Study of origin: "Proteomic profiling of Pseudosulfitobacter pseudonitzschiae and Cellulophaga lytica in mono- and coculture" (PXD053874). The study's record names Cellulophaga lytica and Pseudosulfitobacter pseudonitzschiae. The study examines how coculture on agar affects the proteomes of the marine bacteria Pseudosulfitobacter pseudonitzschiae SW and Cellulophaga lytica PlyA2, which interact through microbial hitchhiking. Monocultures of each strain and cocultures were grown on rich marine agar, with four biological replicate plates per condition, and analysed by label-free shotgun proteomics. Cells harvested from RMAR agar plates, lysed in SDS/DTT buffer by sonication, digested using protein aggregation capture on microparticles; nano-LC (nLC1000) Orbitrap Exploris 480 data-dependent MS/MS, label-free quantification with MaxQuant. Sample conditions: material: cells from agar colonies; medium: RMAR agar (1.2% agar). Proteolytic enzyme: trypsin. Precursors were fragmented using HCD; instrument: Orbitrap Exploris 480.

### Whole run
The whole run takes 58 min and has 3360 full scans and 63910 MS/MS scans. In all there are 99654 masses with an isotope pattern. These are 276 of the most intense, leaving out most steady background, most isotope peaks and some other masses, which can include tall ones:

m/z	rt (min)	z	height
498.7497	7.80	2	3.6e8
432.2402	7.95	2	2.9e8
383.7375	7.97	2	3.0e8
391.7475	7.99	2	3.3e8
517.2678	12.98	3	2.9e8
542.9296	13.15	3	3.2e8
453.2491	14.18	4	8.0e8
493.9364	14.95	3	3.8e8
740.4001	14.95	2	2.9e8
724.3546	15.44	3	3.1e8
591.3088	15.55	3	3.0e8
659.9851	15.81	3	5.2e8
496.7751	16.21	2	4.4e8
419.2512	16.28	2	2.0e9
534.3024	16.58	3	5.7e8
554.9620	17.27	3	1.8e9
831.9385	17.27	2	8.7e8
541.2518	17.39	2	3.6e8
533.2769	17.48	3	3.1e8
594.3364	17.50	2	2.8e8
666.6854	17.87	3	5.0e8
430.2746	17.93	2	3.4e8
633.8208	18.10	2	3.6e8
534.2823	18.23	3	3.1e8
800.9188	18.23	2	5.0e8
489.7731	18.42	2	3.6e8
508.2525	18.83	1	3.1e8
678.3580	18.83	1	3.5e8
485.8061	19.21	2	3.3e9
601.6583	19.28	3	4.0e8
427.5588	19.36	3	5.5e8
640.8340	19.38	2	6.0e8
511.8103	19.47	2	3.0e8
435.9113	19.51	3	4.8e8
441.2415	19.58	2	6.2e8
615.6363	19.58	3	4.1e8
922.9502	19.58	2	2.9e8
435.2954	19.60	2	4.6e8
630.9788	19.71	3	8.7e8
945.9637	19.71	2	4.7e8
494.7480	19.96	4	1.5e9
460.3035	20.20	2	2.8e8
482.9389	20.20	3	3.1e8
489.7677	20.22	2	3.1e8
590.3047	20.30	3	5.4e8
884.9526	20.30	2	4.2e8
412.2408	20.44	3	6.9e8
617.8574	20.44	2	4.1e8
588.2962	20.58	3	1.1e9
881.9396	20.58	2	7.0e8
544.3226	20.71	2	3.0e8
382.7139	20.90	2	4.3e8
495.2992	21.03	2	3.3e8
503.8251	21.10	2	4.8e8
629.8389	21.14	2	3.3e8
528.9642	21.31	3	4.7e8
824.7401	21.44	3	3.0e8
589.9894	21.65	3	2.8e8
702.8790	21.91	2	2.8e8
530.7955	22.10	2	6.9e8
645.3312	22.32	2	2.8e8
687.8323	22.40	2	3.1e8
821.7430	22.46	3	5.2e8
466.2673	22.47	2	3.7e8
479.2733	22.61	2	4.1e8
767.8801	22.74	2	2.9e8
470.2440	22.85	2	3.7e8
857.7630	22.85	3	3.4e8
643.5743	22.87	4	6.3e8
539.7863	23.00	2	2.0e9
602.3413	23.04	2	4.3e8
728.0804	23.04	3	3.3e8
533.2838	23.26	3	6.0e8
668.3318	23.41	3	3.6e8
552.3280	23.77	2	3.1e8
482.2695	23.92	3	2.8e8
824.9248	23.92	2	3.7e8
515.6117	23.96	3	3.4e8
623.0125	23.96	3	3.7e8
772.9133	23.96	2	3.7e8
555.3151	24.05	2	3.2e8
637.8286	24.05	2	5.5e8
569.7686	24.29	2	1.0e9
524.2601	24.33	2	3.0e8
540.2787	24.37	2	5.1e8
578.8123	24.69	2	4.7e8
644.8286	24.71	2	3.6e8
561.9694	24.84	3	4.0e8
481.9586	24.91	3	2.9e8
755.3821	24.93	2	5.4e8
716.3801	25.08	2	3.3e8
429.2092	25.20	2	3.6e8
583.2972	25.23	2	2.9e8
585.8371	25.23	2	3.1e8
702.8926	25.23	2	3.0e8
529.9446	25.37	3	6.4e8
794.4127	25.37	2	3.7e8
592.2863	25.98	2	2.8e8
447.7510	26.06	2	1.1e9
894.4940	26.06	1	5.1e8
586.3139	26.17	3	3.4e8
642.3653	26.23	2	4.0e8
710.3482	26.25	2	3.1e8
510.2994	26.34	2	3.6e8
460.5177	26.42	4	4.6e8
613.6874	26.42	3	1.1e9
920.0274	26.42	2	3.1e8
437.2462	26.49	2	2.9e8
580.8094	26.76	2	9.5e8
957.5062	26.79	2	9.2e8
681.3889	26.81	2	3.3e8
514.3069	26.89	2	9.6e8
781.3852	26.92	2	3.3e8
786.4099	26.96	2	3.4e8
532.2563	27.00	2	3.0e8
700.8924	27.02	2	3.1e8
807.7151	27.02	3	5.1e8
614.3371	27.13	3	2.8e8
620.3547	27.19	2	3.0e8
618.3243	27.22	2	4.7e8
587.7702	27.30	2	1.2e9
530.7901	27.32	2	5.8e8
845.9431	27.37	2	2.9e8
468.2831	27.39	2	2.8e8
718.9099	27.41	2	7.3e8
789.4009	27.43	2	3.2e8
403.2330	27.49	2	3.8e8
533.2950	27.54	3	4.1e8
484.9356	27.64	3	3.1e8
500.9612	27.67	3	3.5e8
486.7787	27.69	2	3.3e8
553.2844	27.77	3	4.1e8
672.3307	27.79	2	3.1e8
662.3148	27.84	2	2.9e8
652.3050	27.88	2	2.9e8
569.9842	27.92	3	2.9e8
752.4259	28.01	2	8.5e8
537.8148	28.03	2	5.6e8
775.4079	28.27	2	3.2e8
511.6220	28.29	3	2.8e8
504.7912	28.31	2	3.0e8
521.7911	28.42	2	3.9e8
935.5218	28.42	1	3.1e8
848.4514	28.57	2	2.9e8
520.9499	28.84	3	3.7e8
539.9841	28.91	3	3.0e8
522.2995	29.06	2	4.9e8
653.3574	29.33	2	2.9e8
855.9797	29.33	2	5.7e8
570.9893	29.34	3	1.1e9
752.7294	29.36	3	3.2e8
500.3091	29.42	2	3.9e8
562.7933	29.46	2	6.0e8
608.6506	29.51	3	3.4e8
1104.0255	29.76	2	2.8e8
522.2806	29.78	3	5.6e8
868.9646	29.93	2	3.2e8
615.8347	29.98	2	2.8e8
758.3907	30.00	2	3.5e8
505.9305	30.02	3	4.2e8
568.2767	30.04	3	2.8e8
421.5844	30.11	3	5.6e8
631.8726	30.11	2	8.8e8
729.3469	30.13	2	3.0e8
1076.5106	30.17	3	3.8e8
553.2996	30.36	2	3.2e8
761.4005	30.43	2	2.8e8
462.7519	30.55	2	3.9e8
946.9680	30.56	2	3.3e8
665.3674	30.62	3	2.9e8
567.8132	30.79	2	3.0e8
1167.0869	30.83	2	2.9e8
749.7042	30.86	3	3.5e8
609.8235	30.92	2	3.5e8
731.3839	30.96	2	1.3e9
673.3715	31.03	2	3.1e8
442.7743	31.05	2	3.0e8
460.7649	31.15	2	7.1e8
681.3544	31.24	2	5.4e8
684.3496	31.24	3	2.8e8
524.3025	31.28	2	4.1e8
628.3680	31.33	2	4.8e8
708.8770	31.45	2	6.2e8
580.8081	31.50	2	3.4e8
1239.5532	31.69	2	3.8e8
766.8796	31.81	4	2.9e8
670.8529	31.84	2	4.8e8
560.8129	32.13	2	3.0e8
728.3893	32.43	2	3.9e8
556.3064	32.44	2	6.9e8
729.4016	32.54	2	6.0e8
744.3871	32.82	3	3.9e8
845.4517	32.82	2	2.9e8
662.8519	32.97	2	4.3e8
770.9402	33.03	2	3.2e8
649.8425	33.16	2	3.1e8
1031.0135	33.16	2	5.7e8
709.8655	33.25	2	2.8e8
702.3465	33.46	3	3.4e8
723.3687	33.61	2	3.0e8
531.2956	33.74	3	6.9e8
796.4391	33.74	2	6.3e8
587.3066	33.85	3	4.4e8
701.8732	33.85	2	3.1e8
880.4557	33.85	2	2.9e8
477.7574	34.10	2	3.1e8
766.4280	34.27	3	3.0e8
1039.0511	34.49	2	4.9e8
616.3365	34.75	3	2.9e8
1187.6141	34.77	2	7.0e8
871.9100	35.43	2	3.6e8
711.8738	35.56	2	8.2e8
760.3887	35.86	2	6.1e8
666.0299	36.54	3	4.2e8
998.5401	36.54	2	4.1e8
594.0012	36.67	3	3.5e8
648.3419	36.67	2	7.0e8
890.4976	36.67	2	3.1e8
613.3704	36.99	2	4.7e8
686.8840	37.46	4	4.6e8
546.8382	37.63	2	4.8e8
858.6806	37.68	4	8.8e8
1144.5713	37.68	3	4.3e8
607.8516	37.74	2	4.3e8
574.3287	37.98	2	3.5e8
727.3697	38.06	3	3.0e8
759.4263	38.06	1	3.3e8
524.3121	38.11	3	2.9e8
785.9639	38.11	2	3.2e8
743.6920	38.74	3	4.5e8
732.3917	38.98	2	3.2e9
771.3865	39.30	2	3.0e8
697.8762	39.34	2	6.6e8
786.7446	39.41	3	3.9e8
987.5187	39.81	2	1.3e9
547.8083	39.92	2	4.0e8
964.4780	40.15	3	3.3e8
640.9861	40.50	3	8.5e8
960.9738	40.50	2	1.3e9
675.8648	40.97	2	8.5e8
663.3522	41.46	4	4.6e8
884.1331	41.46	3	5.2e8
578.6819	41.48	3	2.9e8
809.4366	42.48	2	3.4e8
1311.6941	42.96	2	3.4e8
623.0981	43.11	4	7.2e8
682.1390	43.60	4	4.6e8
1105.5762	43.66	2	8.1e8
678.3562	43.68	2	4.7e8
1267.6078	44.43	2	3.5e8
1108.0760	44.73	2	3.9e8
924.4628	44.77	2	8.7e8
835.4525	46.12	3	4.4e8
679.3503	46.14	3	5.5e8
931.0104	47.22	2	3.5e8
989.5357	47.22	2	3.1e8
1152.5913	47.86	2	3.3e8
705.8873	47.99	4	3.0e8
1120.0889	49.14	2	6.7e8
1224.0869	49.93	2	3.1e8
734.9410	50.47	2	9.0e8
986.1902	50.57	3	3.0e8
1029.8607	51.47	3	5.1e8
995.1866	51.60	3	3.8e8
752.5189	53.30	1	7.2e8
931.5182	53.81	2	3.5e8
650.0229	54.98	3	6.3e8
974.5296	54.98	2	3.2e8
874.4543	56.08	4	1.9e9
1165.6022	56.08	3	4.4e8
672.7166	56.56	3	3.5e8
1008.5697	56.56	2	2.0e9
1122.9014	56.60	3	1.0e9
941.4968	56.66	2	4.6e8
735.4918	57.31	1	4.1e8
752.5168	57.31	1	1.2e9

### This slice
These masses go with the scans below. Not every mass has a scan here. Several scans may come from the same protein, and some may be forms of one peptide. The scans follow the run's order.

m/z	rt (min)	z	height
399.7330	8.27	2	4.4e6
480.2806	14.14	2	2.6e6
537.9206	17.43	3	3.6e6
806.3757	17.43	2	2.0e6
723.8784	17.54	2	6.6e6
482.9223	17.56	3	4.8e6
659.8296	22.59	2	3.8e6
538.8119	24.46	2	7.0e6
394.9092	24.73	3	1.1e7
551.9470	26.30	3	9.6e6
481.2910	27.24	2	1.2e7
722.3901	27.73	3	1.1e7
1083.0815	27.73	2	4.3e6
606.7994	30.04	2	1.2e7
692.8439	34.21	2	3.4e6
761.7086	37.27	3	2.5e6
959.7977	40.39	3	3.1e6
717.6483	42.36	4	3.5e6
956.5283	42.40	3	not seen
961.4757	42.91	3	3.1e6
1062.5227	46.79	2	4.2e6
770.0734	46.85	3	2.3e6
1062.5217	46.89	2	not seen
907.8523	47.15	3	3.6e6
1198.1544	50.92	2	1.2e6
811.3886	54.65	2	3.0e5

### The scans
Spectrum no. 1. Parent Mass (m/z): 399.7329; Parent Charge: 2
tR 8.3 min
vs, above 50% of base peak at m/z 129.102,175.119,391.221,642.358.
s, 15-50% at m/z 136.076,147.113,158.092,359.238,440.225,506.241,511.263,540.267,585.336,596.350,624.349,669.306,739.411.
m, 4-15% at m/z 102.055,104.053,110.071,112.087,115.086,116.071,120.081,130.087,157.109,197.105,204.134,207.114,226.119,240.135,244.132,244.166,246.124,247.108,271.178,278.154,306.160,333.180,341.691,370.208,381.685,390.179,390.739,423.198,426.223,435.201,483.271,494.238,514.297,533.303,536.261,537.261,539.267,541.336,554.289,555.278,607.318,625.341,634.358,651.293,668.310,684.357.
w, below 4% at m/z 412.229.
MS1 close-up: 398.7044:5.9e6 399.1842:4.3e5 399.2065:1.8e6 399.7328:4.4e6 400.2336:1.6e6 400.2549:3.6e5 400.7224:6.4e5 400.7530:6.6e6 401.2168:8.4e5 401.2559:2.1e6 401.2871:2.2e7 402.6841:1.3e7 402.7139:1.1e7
Possible identities:
  RGPEALR: 99%
Explained peaks:
mz,ion
102.055,E immonium
112.087,R-NH3 immonium
157.109,y1-H2O+
158.092,y1-NH3+
175.119,y1+
197.105,b2-NH3+
271.178,y2-NH3+
359.238,y3+
391.221,parent-NH3++
412.229,a4+
423.198,b4-NH3+
440.225,b4+
483.271,a5+
494.238,b5-NH3+
511.263,b5+
585.336,y5+
596.350,a6+
607.318,b6-NH3+
624.349,b6+
642.358,y6+

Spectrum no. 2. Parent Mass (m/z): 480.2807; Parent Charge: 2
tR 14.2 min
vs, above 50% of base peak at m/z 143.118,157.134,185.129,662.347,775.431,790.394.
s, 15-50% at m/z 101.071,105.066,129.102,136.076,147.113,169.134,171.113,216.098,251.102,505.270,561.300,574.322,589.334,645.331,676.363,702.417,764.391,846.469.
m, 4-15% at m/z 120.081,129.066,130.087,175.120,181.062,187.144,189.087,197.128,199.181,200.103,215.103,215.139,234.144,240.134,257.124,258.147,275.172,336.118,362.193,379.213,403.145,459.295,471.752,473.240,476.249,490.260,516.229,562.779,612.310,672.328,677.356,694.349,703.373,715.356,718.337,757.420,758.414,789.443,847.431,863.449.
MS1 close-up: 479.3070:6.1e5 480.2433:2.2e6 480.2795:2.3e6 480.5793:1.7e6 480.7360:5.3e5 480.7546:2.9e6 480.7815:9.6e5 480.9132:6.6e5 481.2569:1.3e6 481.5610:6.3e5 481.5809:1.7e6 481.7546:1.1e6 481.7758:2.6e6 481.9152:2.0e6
Possible identities:
  ALLTAQNTK: 99%
Explained peaks:
mz,ion
101.071,Q immonium
129.102,y1-H2O+
130.087,y1-NH3+
147.113,y1+
157.134,a2+
185.129,b2+
379.213,y7-H2O++
473.240,y4-NH3+
490.260,y4+
561.300,y5+
662.347,y6+
757.420,y7-H2O+
775.431,y7+

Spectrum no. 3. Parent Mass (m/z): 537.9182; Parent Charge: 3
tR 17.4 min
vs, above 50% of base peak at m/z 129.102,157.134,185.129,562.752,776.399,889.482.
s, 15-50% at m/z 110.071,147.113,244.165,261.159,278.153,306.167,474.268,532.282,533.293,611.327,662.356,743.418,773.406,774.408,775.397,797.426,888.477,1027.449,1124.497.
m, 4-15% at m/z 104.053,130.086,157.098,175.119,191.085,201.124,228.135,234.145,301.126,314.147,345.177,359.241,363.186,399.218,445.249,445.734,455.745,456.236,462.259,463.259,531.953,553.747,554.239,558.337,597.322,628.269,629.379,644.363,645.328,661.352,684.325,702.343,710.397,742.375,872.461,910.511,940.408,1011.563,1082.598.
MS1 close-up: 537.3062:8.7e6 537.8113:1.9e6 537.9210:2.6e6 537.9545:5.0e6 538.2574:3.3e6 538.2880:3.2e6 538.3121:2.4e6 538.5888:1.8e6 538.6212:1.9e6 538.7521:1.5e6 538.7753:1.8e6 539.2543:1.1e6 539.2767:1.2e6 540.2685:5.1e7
Possible identities:
  GVISMPSSENDNPHK: 90%
Explained peaks:
mz,ion
104.053,M immonium
110.071,H immonium
129.102,a2+
130.086,y1-NH3+
147.113,y1+
157.098,b2+
553.747,y10-H2O++
554.239,y10-NH3++
562.752,y10++
628.269,y11++
940.408,y8+
1027.449,y9+
1124.497,y10+
Probable second peptide in the scan: KDSAQATLSVHDALR (3+), giving y1+ 175.119, y3+ 359.241, y4+ 474.268, y5+ 611.327, b7+ 702.343, y6+ 710.397, y7+ 797.426, y8+ 910.511, y9+ 1011.563, y10+ 1082.598

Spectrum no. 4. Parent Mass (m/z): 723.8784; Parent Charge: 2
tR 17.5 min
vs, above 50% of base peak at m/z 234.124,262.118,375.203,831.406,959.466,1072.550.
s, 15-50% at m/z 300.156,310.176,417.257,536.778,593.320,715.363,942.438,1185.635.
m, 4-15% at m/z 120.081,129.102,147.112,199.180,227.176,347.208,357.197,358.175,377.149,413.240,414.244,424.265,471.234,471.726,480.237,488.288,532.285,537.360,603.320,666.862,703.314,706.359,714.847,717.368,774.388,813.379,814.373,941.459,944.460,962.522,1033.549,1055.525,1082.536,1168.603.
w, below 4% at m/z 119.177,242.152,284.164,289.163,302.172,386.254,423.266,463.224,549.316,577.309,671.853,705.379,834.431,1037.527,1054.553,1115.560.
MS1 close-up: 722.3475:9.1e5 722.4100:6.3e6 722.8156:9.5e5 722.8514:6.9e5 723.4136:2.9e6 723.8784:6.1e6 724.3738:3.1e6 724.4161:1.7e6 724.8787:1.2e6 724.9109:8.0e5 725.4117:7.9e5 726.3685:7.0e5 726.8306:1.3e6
Possible identities:
  NFIIQGGNADNRK: 99%
Explained peaks:
mz,ion
120.081,F immonium
129.102,y1-H2O+
147.112,y1+
199.180,internal-II-CO
227.176,internal-II
234.124,a2+
242.152,internal-IQ
262.118,b2+
347.208,a3+
358.175,b3-NH3+
375.203,b3+
417.257,y3+
471.234,y9-H2O++
471.726,y9-NH3++
480.237,y9++
488.288,b4+
532.285,y4+
536.778,y10++
593.320,y11++
603.320,y5+
666.862,y12++
715.363,parent-NH3++
717.368,y6+
774.388,y7+
814.373,y8-NH3+
831.406,y8+
941.459,y9-H2O+
942.438,y9-NH3+
959.466,y9+
1055.525,y10-NH3+
1072.550,y10+
1168.603,y11-NH3+
1185.635,y11+

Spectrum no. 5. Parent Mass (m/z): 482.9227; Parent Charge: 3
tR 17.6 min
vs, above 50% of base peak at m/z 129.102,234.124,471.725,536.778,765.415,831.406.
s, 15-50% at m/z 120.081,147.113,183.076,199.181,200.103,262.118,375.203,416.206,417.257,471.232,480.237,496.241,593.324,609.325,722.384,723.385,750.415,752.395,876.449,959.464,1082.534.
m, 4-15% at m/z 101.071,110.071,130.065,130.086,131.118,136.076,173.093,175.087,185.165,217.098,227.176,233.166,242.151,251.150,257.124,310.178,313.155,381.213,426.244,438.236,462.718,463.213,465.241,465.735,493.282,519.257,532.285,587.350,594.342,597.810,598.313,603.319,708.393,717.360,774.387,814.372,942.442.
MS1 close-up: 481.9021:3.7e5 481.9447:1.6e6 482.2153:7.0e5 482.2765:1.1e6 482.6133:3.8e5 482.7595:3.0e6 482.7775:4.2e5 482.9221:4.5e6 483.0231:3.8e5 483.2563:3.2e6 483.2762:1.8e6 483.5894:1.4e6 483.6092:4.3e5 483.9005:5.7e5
The same neutral mass as scan 4, in a different charge state and at about the same time. Recurring here: that scan's y5+, y6+, y7+, y8+, y9+, y9++, y10++ and y11++.
Possible identities:
  NFIIQGGNADNRK: 99%
Explained peaks:
mz,ion
101.071,Q immonium
120.081,F immonium
129.102,y1-H2O+
130.086,y1-NH3+
147.113,y1+
199.181,internal-II-CO
227.176,internal-II
234.124,a2+
242.151,internal-IQ
262.118,b2+
375.203,b3+
416.206,y8++
417.257,y3+
471.232,y9-H2O++
471.725,y9-NH3++
480.237,y9++
532.285,y4+
536.778,y10++
593.324,y11++
603.319,y5+
717.360,y6+
774.387,y7+
814.372,y8-NH3+
831.406,y8+
942.442,y9-NH3+
959.464,y9+

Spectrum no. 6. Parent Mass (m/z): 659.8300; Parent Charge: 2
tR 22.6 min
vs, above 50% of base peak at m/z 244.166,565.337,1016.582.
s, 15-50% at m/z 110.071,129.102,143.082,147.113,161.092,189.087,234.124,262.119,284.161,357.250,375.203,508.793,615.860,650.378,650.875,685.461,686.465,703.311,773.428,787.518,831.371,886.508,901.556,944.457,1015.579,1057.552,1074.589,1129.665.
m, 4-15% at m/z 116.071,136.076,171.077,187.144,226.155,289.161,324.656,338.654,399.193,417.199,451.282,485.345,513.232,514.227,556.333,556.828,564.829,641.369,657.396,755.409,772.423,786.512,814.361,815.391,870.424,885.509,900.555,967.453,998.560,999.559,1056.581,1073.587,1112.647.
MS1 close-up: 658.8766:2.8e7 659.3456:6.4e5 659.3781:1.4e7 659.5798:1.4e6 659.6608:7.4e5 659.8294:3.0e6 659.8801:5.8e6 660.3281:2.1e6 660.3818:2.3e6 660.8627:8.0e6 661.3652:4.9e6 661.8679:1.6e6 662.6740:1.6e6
Compared with scan 4, the neutral mass is about 128.10 Da lighter. The peaks in common include that scan's b2+ and b3+. Shifted by that mass: scan 4's y3+ to 289.161 (y2+ here), y8+ to 703.311 (y7+ here), y9+ to 831.371 (y8+ here), y10+ to 944.457 (y9+ here).
Possible identities:
  NFIIQGGNADNR: 90%
Explained peaks:
mz,ion
234.124,a2+
262.119,b2+
289.161,y2+
375.203,b3+
703.311,y7+
831.371,y8+
944.457,y9+
Probable second peptide in the scan: STLDNTSLKLPK (2+), giving y1+ 147.113, b2+ 189.087, y2+ 244.166, y3+ 357.250, b4+ 417.199, y4+ 485.345, y6+ 685.461, y7+ 786.512, y8+ 900.555, y9+ 1015.579, b10+ 1073.587

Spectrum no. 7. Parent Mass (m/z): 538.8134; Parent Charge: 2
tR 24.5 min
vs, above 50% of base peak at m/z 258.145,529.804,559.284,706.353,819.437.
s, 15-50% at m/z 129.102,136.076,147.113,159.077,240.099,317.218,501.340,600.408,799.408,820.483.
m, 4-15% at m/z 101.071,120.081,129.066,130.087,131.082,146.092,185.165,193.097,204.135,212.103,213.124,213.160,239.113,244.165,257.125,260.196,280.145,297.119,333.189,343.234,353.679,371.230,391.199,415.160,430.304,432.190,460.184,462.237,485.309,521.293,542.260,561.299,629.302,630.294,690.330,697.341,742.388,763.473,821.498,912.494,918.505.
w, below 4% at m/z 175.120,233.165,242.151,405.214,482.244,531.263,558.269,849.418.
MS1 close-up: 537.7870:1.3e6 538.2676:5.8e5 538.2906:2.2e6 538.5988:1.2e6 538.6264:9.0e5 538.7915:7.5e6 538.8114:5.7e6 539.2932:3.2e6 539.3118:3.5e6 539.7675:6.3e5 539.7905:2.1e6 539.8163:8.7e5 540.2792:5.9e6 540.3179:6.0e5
Possible identities:
  QQGYVAIGIK: 90%
Explained peaks:
mz,ion
101.071,a1+
129.102,y1-H2O+
130.087,y1-NH3+
136.076,Y immonium
147.113,y1+
239.113,b2-H2O+
240.099,b2-NH3+
242.151,internal-AIG
257.125,b2+
260.196,y2+
297.119,b3-NH3+
317.218,y3+
391.199,internal-GYVA
430.304,y4+
460.184,b4-NH3+
501.340,y5+
529.804,parent-H2O++
558.269,b5-H2O+
600.408,y6+
629.302,b6-H2O+
630.294,b6-NH3+
742.388,b7-H2O+
763.473,y7+
799.408,b8-H2O+
912.494,b9-H2O+

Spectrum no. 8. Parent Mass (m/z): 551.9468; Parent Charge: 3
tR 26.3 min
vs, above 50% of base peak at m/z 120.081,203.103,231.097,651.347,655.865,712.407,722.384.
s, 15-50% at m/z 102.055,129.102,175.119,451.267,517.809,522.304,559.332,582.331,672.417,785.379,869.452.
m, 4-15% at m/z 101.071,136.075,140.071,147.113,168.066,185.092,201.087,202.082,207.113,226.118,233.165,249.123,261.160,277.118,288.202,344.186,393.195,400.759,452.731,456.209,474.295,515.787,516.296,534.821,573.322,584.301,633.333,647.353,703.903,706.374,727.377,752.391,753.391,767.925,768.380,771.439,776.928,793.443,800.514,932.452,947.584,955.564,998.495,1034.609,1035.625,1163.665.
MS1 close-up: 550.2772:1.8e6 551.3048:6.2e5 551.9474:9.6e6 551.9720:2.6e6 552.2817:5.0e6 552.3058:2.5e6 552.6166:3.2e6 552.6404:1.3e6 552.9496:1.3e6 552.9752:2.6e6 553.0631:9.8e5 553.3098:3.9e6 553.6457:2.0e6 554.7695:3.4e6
Possible identities:
  SNKPTQEFAEAYLR: 99%
Explained peaks:
mz,ion
101.071,Q immonium
102.055,E immonium
120.081,F immonium
136.075,Y immonium
175.119,y1+
202.082,b2+
288.202,y2+
393.195,b7++
451.267,y3+
456.209,internal-PTQE
522.304,y4+
633.333,y5-H2O+
651.347,y5+
722.384,y6+
785.379,b7+
869.452,y7+
932.452,b8+
998.495,y8+

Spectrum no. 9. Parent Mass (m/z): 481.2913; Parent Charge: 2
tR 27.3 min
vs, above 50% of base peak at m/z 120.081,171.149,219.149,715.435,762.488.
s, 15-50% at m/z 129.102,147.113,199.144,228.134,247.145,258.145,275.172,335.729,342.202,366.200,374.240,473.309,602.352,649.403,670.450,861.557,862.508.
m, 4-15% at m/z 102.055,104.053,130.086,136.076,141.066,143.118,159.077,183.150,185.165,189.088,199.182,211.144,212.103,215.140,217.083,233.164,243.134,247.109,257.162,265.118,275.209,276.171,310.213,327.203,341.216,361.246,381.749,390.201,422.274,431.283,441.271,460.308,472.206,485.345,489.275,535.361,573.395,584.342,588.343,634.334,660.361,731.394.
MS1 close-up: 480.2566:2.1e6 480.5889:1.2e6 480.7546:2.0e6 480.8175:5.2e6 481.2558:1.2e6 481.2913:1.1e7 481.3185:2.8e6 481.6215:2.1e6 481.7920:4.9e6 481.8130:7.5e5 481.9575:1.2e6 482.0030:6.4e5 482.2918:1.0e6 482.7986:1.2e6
Possible identities:
  VFLEVVQK: 99%
Explained peaks:
mz,ion
102.055,E immonium
120.081,F immonium
129.102,y1-H2O+
130.086,y1-NH3+
147.113,y1+
171.149,internal-VV-CO
199.144,internal-VV
215.140,internal-LE-CO
219.149,a2+
228.134,internal-VQ
243.134,internal-LE
247.145,b2+
257.162,y2-H2O+
258.145,y2-NH3+
275.172,y2+
327.203,internal-VVQ
342.202,internal-LEV
374.240,y3+
390.201,internal-FLE
441.271,internal-LEVV
473.309,y4+
489.275,b4+
584.342,y5-H2O+
588.343,b5+
602.352,y5+
715.435,y6+
862.508,y7+

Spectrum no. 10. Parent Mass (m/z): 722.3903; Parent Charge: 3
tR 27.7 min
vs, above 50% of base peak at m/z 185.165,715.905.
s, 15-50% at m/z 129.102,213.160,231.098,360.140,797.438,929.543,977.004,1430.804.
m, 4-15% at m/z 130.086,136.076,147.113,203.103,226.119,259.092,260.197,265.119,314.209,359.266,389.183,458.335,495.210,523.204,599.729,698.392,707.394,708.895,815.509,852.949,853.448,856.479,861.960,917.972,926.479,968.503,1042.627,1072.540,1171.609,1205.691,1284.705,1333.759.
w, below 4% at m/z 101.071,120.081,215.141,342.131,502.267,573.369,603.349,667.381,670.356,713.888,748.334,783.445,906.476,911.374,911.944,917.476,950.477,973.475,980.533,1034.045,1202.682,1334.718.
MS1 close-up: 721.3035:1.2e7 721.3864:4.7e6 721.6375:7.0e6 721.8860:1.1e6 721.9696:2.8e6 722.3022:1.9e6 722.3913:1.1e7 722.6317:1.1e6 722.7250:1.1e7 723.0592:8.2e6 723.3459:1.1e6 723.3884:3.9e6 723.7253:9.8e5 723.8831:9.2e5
Possible identities:
  VITEEYPQYINNKDVVIK: 99%
Explained peaks:
mz,ion
101.071,Q immonium
129.102,y1-H2O+
130.086,y1-NH3+
136.076,Y immonium
147.113,y1+
185.165,a2+
203.103,internal-TE-CO
213.160,b2+
215.141,internal-IT
226.119,internal-PQ
231.098,internal-TE
259.092,internal-EE
260.197,y2+
314.209,b3+
342.131,internal-TEE-H2O
359.266,y3+
360.140,internal-TEE
389.183,internal-YPQ
458.335,y4+
502.267,internal-PQYI
523.204,internal-TEEY
603.349,y10++
667.381,y11++
707.394,y12-NH3++
715.905,y12++
797.438,y13++
852.949,y14-H2O++
853.448,y14-NH3++
861.960,y14++
917.476,y15-H2O++
917.972,y15-NH3++
926.479,y15++
929.543,y8+
977.004,y16++
1042.627,y9+
1205.691,y10+
1333.759,y11+
1430.804,y12+

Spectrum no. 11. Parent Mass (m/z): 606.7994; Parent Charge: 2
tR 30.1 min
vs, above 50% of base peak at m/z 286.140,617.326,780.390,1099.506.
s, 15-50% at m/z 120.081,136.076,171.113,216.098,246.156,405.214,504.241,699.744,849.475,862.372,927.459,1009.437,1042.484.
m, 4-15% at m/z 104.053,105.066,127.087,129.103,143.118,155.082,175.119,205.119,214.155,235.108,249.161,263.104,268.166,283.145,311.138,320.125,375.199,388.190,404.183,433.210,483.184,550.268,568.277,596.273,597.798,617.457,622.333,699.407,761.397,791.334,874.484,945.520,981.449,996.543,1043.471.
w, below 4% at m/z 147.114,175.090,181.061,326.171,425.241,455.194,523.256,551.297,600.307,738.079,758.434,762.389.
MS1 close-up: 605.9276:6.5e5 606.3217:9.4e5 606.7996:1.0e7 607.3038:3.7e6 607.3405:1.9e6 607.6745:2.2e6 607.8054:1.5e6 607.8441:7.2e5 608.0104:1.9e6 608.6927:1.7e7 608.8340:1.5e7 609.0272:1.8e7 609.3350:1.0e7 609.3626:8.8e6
Possible identities:
  LGDFYIEEAR: 99%
Explained peaks:
mz,ion
120.081,F immonium
136.076,Y immonium
143.118,a2+
171.113,b2+
175.119,y1+
235.108,internal-DF-CO
246.156,y2+
263.104,internal-DF
283.145,internal-FY-CO
286.140,b3+
311.138,internal-FY
320.125,internal-GDF
375.199,y3+
405.214,a4+
433.210,b4+
483.184,internal-GDFY
504.241,y4+
568.277,a5+
596.273,b5+
597.798,parent-H2O++
617.326,y5+
780.390,y6+
927.459,y7+
1042.484,y8+
1099.506,y9+

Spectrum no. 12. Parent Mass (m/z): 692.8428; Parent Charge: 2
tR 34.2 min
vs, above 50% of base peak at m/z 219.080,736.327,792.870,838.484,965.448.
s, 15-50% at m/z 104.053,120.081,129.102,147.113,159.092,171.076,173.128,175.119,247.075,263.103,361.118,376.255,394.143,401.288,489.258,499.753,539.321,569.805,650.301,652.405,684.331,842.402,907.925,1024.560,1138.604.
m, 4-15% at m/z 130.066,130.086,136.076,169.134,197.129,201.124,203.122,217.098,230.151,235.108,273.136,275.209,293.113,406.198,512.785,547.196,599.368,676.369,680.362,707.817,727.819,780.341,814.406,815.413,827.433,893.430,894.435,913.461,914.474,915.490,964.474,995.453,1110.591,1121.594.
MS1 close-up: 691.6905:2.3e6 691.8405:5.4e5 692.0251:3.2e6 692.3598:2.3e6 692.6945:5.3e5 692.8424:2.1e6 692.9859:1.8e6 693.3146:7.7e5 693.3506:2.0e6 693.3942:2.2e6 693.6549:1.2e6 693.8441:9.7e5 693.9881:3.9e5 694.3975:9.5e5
Possible identities:
  DMNWWLYTKK: 99%
Explained peaks:
mz,ion
104.053,M immonium
129.102,y1-H2O+
130.086,y1-NH3+
136.076,Y immonium
147.113,y1+
159.092,W immonium
219.080,a2+
247.075,b2+
275.209,y2+
361.118,b3+
376.255,y3+
512.785,y7++
539.321,y4+
547.196,b4+
569.805,y8++
652.405,y5+
684.331,parent-NH3++
838.484,y6+
1024.560,y7+
1138.604,y8+

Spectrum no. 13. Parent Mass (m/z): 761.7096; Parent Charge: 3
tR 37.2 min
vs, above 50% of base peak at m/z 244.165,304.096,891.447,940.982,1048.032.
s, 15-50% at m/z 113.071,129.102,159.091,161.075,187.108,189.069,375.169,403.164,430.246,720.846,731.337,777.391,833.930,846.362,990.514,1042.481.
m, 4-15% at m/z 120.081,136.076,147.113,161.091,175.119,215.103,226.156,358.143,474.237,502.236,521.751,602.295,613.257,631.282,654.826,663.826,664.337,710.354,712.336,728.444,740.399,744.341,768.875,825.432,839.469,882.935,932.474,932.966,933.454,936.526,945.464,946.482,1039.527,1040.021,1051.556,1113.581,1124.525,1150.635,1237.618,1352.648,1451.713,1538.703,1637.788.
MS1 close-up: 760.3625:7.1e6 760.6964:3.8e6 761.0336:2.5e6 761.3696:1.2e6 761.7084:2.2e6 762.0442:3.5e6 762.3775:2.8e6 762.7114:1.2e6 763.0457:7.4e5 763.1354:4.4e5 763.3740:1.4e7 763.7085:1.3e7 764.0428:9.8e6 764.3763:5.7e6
Possible identities:
  GMDVVDLINRQPVDEGDWPK: 99%
Explained peaks:
mz,ion
129.102,y1-H2O+
147.113,y1+
159.091,W immonium
161.075,a2+
187.108,internal-DV-CO
189.069,b2+
215.103,internal-DV
226.156,y2-H2O+
244.165,y2+
304.096,b3+
375.169,a4+
403.164,b4+
430.246,y3+
474.237,a5+
502.236,b5+
521.751,y9++
602.295,y5+
654.826,y11-H2O++
663.826,y11++
712.336,b7-H2O+
720.846,y12++
731.337,y6+
768.875,y13-NH3++
777.391,y13++
833.930,y14++
846.362,y7+
882.935,y15-NH3++
891.447,y15++
932.474,y16-NH3++
940.982,y16++
990.514,y17++
1039.527,y18-NH3++
1040.021,y18-NH3++ iso1
1042.481,y9+
1048.032,y18++
1113.581,b10+

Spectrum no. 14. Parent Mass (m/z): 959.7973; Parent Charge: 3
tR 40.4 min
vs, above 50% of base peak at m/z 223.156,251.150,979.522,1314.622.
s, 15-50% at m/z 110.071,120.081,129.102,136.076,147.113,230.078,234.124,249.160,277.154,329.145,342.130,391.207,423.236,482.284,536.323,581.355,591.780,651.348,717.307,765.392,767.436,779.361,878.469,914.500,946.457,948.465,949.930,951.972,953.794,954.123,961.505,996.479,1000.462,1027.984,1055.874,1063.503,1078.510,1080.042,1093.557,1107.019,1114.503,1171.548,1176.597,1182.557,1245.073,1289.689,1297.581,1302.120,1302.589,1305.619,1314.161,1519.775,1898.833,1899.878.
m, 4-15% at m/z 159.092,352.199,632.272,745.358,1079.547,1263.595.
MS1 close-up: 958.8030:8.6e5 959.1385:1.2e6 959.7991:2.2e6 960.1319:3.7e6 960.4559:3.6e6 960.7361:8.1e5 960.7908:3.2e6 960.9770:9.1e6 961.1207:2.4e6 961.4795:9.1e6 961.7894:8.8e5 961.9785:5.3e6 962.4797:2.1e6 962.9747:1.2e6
Possible identities:
  HLTAIDNLTPEDFIDWGNTERYEK: 99%
Explained peaks:
mz,ion
110.071,H immonium
120.081,F immonium
129.102,y1-H2O+
136.076,Y immonium
147.113,y1+
159.092,W immonium
223.156,a2+
230.078,internal-DN
251.150,b2+
342.130,internal-PED
352.199,b3+
423.236,b4+
536.323,b5+
591.780,y9++
651.348,b6+
717.307,internal-PEDFID
765.392,b7+
878.469,b8+
949.930,y15++
953.794,parent-H2O+++
954.123,parent-NH3+++
961.505,b9-H2O+
979.522,b9+
996.479,y8+
1000.462,y16++
1171.548,y19++
1182.557,y9+
1263.595,y21++
1297.581,y10+
1305.619,y22-NH3++

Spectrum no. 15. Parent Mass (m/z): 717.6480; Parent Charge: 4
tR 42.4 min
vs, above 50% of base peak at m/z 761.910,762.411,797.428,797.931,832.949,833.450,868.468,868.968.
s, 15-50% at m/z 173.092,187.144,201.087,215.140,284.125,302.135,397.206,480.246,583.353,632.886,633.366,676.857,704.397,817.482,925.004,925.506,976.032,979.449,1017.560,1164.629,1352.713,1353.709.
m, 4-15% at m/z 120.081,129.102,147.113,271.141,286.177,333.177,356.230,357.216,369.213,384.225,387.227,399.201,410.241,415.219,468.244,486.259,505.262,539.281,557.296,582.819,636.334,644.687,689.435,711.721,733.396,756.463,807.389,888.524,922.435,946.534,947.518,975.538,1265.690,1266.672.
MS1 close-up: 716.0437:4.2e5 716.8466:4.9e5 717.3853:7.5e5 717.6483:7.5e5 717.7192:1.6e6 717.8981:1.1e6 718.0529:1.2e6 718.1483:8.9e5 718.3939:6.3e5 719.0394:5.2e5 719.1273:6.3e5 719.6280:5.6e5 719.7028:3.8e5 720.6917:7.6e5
Possible identities:
  TKDKLVAPALQVLLGGGNLGDGNGVFADK: 90%
Explained peaks:
mz,ion
120.081,F immonium
129.102,y1-H2O+
147.113,y1+
173.092,b3++
333.177,y3+
480.246,y4+
583.353,b11++
632.886,b12++
636.334,y6+
756.463,b7+
888.524,b18++
922.435,y9+
979.449,y10+
1352.713,b28-NH3++

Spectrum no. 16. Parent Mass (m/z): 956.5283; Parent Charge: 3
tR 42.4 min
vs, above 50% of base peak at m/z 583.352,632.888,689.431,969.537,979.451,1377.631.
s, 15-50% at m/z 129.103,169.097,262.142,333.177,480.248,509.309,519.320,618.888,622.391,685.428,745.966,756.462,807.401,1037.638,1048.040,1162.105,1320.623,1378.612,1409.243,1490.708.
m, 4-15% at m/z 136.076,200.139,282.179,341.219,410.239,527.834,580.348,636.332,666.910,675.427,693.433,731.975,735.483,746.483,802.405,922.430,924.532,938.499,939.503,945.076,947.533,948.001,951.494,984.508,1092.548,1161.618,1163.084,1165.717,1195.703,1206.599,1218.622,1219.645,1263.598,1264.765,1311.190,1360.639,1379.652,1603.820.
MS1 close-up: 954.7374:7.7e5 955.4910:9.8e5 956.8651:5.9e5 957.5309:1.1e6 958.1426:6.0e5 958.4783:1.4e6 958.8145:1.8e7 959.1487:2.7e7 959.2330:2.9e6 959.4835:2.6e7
The same neutral mass as scan 15, in a different charge state and at about the same time. Shared peaks include scan 15's b7+, b11++, b12++, y3+, y4+, y6+, y9+ and y10+.
Possible identities:
  TKDKLVAPALQVLLGGGNLGDGNGVFADK: 99%
Explained peaks:
mz,ion
129.103,y1-H2O+
169.097,internal-AP
262.142,y2+
282.179,internal-PAL
333.177,y3+
341.219,internal-LQV
410.239,internal-PALQ
480.248,y4+
509.309,internal-PALQV
519.320,b10++
583.352,b11++
622.391,internal-PALQVL
632.888,b12++
636.332,y6+
685.428,b6+
689.431,b13++
745.966,b14++
756.462,b7+
802.405,y17++
807.401,y8+
922.430,y9+
945.076,b19++
979.451,y10+
1037.638,b10+
1048.040,y22-NH3++
1092.548,y11+
1165.717,b11+
1263.598,y13+
1264.765,b12+
1311.190,y27-NH3++
1320.623,y14+
1360.639,y15-NH3+
1377.631,y15+
1490.708,y16+
1603.820,y17+

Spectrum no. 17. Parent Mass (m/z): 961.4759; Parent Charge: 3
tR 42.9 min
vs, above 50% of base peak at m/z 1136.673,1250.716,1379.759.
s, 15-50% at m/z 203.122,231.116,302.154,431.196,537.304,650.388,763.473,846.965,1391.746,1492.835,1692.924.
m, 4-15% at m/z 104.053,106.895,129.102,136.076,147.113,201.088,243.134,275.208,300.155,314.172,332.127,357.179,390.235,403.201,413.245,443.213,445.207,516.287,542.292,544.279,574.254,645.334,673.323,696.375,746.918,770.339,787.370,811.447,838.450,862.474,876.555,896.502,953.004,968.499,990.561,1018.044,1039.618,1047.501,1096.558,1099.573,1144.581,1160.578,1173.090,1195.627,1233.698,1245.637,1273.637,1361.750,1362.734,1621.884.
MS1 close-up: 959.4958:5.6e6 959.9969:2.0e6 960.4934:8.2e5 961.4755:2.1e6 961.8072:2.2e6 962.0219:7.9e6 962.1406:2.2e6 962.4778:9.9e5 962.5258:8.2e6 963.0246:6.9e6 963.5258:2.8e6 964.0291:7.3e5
Possible identities:
  TSDSFFYVSENLTPVVDETKVEFTK: 90%
Explained peaks:
mz,ion
129.102,y1-H2O+
136.076,Y immonium
147.113,y1+
696.375,y12++
968.499,y17++
1018.044,y18++
1096.558,y9+
1099.573,y19++
1173.090,y20++
1195.627,y10+
1391.746,y12+
Probable second peptide in the scan: MVAELENPYILLFDKK (2+), giving b2+ 231.116, y2+ 275.208, b3+ 302.154, y3+ 390.235, b4+ 431.196, y4+ 537.304, b5+ 544.279, y5+ 650.388, b6+ 673.323, y6+ 763.473, b7+ 787.370, y7+ 876.555, y8+ 1039.618, y9+ 1136.673, y10+ 1250.716, y11+ 1379.759, y13+ 1621.884, y14+ 1692.924

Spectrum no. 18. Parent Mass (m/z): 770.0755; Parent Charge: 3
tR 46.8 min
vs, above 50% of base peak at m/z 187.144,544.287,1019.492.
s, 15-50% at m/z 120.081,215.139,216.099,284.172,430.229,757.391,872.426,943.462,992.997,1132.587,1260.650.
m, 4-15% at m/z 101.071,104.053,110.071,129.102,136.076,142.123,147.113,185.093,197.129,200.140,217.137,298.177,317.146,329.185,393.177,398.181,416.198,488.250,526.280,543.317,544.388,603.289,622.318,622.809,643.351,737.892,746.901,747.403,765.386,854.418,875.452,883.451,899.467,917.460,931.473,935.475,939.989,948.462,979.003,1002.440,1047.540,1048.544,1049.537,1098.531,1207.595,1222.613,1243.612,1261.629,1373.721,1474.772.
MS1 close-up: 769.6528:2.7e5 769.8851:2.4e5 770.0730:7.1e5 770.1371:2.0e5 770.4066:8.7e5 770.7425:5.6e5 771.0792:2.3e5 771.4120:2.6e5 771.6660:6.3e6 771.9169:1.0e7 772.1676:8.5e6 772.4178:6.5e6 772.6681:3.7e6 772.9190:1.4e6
Possible identities:
  ITTNLGSFTLQLFDNVPYHK: 99%
Explained peaks:
mz,ion
101.071,Q immonium
110.071,H immonium
120.081,F immonium
129.102,y1-H2O+
136.076,Y immonium
147.113,y1+
187.144,a2+
197.129,b2-H2O+
215.139,b2+
216.099,internal-TN
284.172,y2+
298.177,b3-H2O+
317.146,internal-TTN
393.177,internal-GSFT
398.181,internal-PYH
430.229,b4+
526.280,b5-NH3+
543.317,b5+
544.287,y4+
622.318,y10-NH3++
643.351,y5+
737.892,y12++
757.391,y6+
854.418,y7-H2O+
872.426,y7+
883.451,y15++
917.460,b9-H2O+
931.473,y16-NH3++
935.475,b9+
939.989,y16++
1019.492,y8+
1047.540,y18++
1132.587,y9+
1243.612,y10-NH3+
1260.650,y10+
1373.721,y11+
1474.772,y12+

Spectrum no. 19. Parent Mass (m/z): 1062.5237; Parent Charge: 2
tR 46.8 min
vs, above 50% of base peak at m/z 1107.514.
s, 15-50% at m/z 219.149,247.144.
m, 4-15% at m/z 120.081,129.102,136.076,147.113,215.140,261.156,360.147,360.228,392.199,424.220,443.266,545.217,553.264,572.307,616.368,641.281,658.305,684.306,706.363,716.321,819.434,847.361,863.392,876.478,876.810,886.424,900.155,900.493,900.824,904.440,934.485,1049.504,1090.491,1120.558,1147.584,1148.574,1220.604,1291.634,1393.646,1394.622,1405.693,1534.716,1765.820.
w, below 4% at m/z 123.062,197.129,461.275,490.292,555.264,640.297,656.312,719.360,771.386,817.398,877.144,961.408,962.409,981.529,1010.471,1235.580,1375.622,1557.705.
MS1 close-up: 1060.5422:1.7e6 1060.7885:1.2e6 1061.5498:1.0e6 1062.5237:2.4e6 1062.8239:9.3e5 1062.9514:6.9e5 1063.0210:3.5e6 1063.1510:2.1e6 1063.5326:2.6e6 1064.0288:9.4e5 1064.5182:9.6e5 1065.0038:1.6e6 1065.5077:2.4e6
Possible identities:
  FVLTEENAIPFFYEYNK: 99%
Explained peaks:
mz,ion
120.081,F immonium
129.102,y1-H2O+
136.076,Y immonium
147.113,y1+
197.129,internal-LT-H2O
215.140,internal-LT
219.149,a2+
247.144,b2+
261.156,y2+
360.228,b3+
392.199,internal-PFF
424.220,y3+
443.266,b4-H2O+
461.275,b4+
553.264,y4+
555.264,internal-PFFY
572.307,b5-H2O+
684.306,internal-PFFYE
716.321,y5+
719.360,b6+
847.361,internal-PFFYEY
863.392,y6+
886.424,b8-H2O+
904.440,b8+
1010.471,y7+
1090.491,y8-NH3+
1107.514,y8+
1220.604,y9+
1291.634,y10+
1405.693,y11+
1534.716,y12+

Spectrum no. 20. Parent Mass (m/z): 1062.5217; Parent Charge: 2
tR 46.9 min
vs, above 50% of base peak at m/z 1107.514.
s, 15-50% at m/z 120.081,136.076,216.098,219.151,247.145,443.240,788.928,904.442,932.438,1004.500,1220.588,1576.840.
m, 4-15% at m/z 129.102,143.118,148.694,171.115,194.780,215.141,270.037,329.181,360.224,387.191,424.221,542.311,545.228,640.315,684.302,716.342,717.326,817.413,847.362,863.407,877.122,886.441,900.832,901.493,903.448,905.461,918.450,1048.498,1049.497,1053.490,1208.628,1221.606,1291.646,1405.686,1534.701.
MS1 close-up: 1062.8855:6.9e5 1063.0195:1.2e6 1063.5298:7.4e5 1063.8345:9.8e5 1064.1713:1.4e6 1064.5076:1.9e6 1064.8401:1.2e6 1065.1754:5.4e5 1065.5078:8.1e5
The same precursor as scan 19 and at about the same time. The peaks in common include that scan's b8+, y3+, y6+, y8+, y9+, y10+, y11+ and y12+.
Possible identities:
  FVLTEENAIPFFYEYNK: 99%
Explained peaks:
mz,ion
120.081,F immonium
129.102,y1-H2O+
136.076,Y immonium
215.141,internal-LT
219.151,a2+
247.145,b2+
360.224,b3+
424.221,y3+
684.302,internal-PFFYE
863.407,y6+
886.441,b8-H2O+
904.442,b8+
1107.514,y8+
1220.588,y9+
1291.646,y10+
1405.686,y11+
1534.701,y12+

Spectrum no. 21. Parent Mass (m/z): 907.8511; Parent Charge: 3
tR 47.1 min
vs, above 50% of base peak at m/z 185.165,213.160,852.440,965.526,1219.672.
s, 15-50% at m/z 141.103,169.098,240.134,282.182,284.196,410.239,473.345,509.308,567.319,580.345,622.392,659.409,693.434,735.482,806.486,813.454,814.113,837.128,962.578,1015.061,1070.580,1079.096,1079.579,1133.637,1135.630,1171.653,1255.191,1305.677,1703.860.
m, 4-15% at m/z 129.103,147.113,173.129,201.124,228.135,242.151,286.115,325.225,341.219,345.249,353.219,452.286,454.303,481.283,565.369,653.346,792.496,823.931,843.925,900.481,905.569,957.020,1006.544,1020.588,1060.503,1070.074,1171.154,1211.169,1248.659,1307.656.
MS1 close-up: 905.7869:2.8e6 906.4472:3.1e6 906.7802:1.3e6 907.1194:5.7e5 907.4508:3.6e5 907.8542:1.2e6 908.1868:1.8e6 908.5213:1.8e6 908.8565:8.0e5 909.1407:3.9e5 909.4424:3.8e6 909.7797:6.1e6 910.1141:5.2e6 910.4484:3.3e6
Possible identities:
  LVAPALQVLLGGGNLGDGNGVFADKVVK: 99%
Explained peaks:
mz,ion
129.103,y1-H2O+
141.103,internal-AP-CO
147.113,y1+
169.098,internal-AP
173.129,y3++
185.165,a2+
213.160,b2+
228.135,internal-QV
240.134,internal-APA
242.151,internal-LQ
282.182,internal-PAL
284.196,b3+
286.115,internal-GGGN
341.219,internal-LQV
345.249,y3+
353.219,internal-APAL
410.239,internal-PALQ
452.286,b5+
454.303,internal-LQVL
473.345,y4+
509.308,internal-PALQV
565.369,b6+
567.319,y11++
622.392,internal-PALQVL
653.346,y13++
659.409,y6+
693.434,b7+
792.496,b8+
806.486,y7+
813.454,y25+++
823.931,y17++
837.128,y26+++
843.925,y18-NH3++
852.440,y18++
900.481,y19-NH3++
905.569,b9+
957.020,y20-NH3++
962.578,y9+
965.526,y20++
1006.544,y21-NH3++
1015.061,y21++
1070.074,y22-H2O++
1070.580,y22-NH3++
1079.096,y22++
1133.637,y11+
1135.630,y23++
1171.154,y24++
1171.653,y24++ iso1
1211.169,y25-NH3++
1219.672,y25++
1248.659,y12+
1255.191,y26++
1305.677,y13+
1703.860,y18+

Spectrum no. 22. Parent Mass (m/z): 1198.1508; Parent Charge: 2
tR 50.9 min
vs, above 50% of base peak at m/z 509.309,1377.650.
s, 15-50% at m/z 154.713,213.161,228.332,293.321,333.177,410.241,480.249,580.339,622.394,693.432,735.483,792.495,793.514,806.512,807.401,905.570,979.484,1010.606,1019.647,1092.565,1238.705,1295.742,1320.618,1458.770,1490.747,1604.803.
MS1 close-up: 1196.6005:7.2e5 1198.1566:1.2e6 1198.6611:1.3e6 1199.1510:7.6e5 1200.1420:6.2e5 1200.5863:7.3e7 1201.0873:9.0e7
Compared with scan 21, the neutral mass is about 326.24 Da lighter. The peaks in common include that scan's b2+, b7+, b8+ and b9+. Shifted by that mass: scan 21's y7+ to 480.249 (y4+ here), y11+ to 807.401 (y8+ here).
Possible identities:
  LVAPALQVLLGGGNLGDGNGVFADK: 90%
Explained peaks:
mz,ion
213.161,b2+
333.177,y3+
410.241,internal-PALQ
480.249,y4+
509.309,internal-PALQV
622.394,internal-PALQVL
693.432,b7+
792.495,b8+
807.401,y8+
905.570,b9+
1320.618,y14+
1377.650,y15+
1490.747,y16+

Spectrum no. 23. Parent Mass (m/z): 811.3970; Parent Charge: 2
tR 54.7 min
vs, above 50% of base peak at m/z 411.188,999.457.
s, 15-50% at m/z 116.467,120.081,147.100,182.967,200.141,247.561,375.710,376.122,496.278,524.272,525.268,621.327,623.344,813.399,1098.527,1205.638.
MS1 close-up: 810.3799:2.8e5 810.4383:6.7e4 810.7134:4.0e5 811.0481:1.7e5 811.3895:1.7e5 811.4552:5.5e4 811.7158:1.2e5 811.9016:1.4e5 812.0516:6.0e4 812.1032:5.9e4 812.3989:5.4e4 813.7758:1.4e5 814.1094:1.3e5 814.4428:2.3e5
Possible identities:
  (-17.03)-QLADLVDAYAAGEFR: 85%
Explained peaks:
mz,ion
120.081,F immonium
411.188,b4+
496.278,a5+
524.272,b5+
623.344,b6+
813.399,y7+
999.457,y9+
1098.527,y10+

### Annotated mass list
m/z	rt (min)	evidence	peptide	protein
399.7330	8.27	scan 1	RGPEALR	Ferredoxin--nitrite reductase (F0RD93)
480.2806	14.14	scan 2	ALLTAQNTK	Ferredoxin--nitrite reductase (F0RD93)
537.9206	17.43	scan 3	GVISMPSSENDNPHK	Peptidyl-prolyl cis-trans isomerase (F0RGL4)
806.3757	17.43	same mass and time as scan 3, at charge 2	GVISMPSSENDNPHK	Peptidyl-prolyl cis-trans isomerase (F0RGL4)
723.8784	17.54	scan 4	NFIIQGGNADNRK	Peptidyl-prolyl cis-trans isomerase (F0RGL4)
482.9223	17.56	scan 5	NFIIQGGNADNRK	Peptidyl-prolyl cis-trans isomerase (F0RGL4)
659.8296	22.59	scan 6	NFIIQGGNADNR	Peptidyl-prolyl cis-trans isomerase (F0RGL4)
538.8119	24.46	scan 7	QQGYVAIGIK	Ferredoxin--nitrite reductase (F0RD93)
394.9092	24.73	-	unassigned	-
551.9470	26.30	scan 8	SNKPTQEFAEAYLR	Ferredoxin--nitrite reductase (F0RD93)
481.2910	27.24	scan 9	VFLEVVQK	Ferredoxin--nitrite reductase (F0RD93)
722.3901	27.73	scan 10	VITEEYPQYINNKDVVIK	Ferredoxin--nitrite reductase (F0RD93)
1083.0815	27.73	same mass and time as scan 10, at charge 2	VITEEYPQYINNKDVVIK	Ferredoxin--nitrite reductase (F0RD93)
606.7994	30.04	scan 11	LGDFYIEEAR	Ferredoxin--nitrite reductase (F0RD93)
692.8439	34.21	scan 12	DMNWWLYTKK	GCN5-related N-acetyltransferase (F0RDL9)
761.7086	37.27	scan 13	GMDVVDLINRQPVDEGDWPK	Peptidyl-prolyl cis-trans isomerase (F0RGL4)
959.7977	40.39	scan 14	HLTAIDNLTPEDFIDWGNTERYEK	Ferredoxin--nitrite reductase (F0RD93)
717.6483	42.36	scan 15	TKDKLVAPALQVLLGGGNLGDGNGVFADK	Ferredoxin--nitrite reductase (F0RD93)
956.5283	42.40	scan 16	TKDKLVAPALQVLLGGGNLGDGNGVFADK	Ferredoxin--nitrite reductase (F0RD93)
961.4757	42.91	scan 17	TSDSFFYVSENLTPVVDETKVEFTK	GCN5-related N-acetyltransferase (F0RDL9)
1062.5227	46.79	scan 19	FVLTEENAIPFFYEYNK	Peptidyl-prolyl cis-trans isomerase (F0RGL4)
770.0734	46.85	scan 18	ITTNLGSFTLQLFDNVPYHK	Peptidyl-prolyl cis-trans isomerase (F0RGL4)
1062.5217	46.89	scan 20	FVLTEENAIPFFYEYNK	Peptidyl-prolyl cis-trans isomerase (F0RGL4)
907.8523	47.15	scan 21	LVAPALQVLLGGGNLGDGNGVFADKVVK	Ferredoxin--nitrite reductase (F0RD93)
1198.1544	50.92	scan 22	LVAPALQVLLGGGNLGDGNGVFADK	Ferredoxin--nitrite reductase (F0RD93)
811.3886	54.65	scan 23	(-17.03)-QLADLVDAYAAGEFR	Ferredoxin--nitrite reductase (F0RD93)

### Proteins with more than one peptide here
- Scans 1, 2, 7, 8, 9, 10, 11, 14, 15, 16, 21, 22 and 23: 12 peptides of Ferredoxin--nitrite reductase (Celly_1972, F0RD93). These scans cover residues 322-331, 334-358, 424-441, 466-497, 502-508, 541-564, 619-627, 663-676 and 680-687 of its 696 residues.
- Scans 3, 4, 5, 6, 13, 18, 19 and 20: 6 peptides of Peptidyl-prolyl cis-trans isomerase (Celly_0204, F0RGL4). These scans cover residues 54-70, 79-98, 121-133, 159-173 and 205-224 of its 236 residues.
- Scans 12 and 17: 2 peptides of GCN5-related N-acetyltransferase (Celly_0936, F0RDL9). These scans cover residues 59-83 and 219-228 of its 228 residues.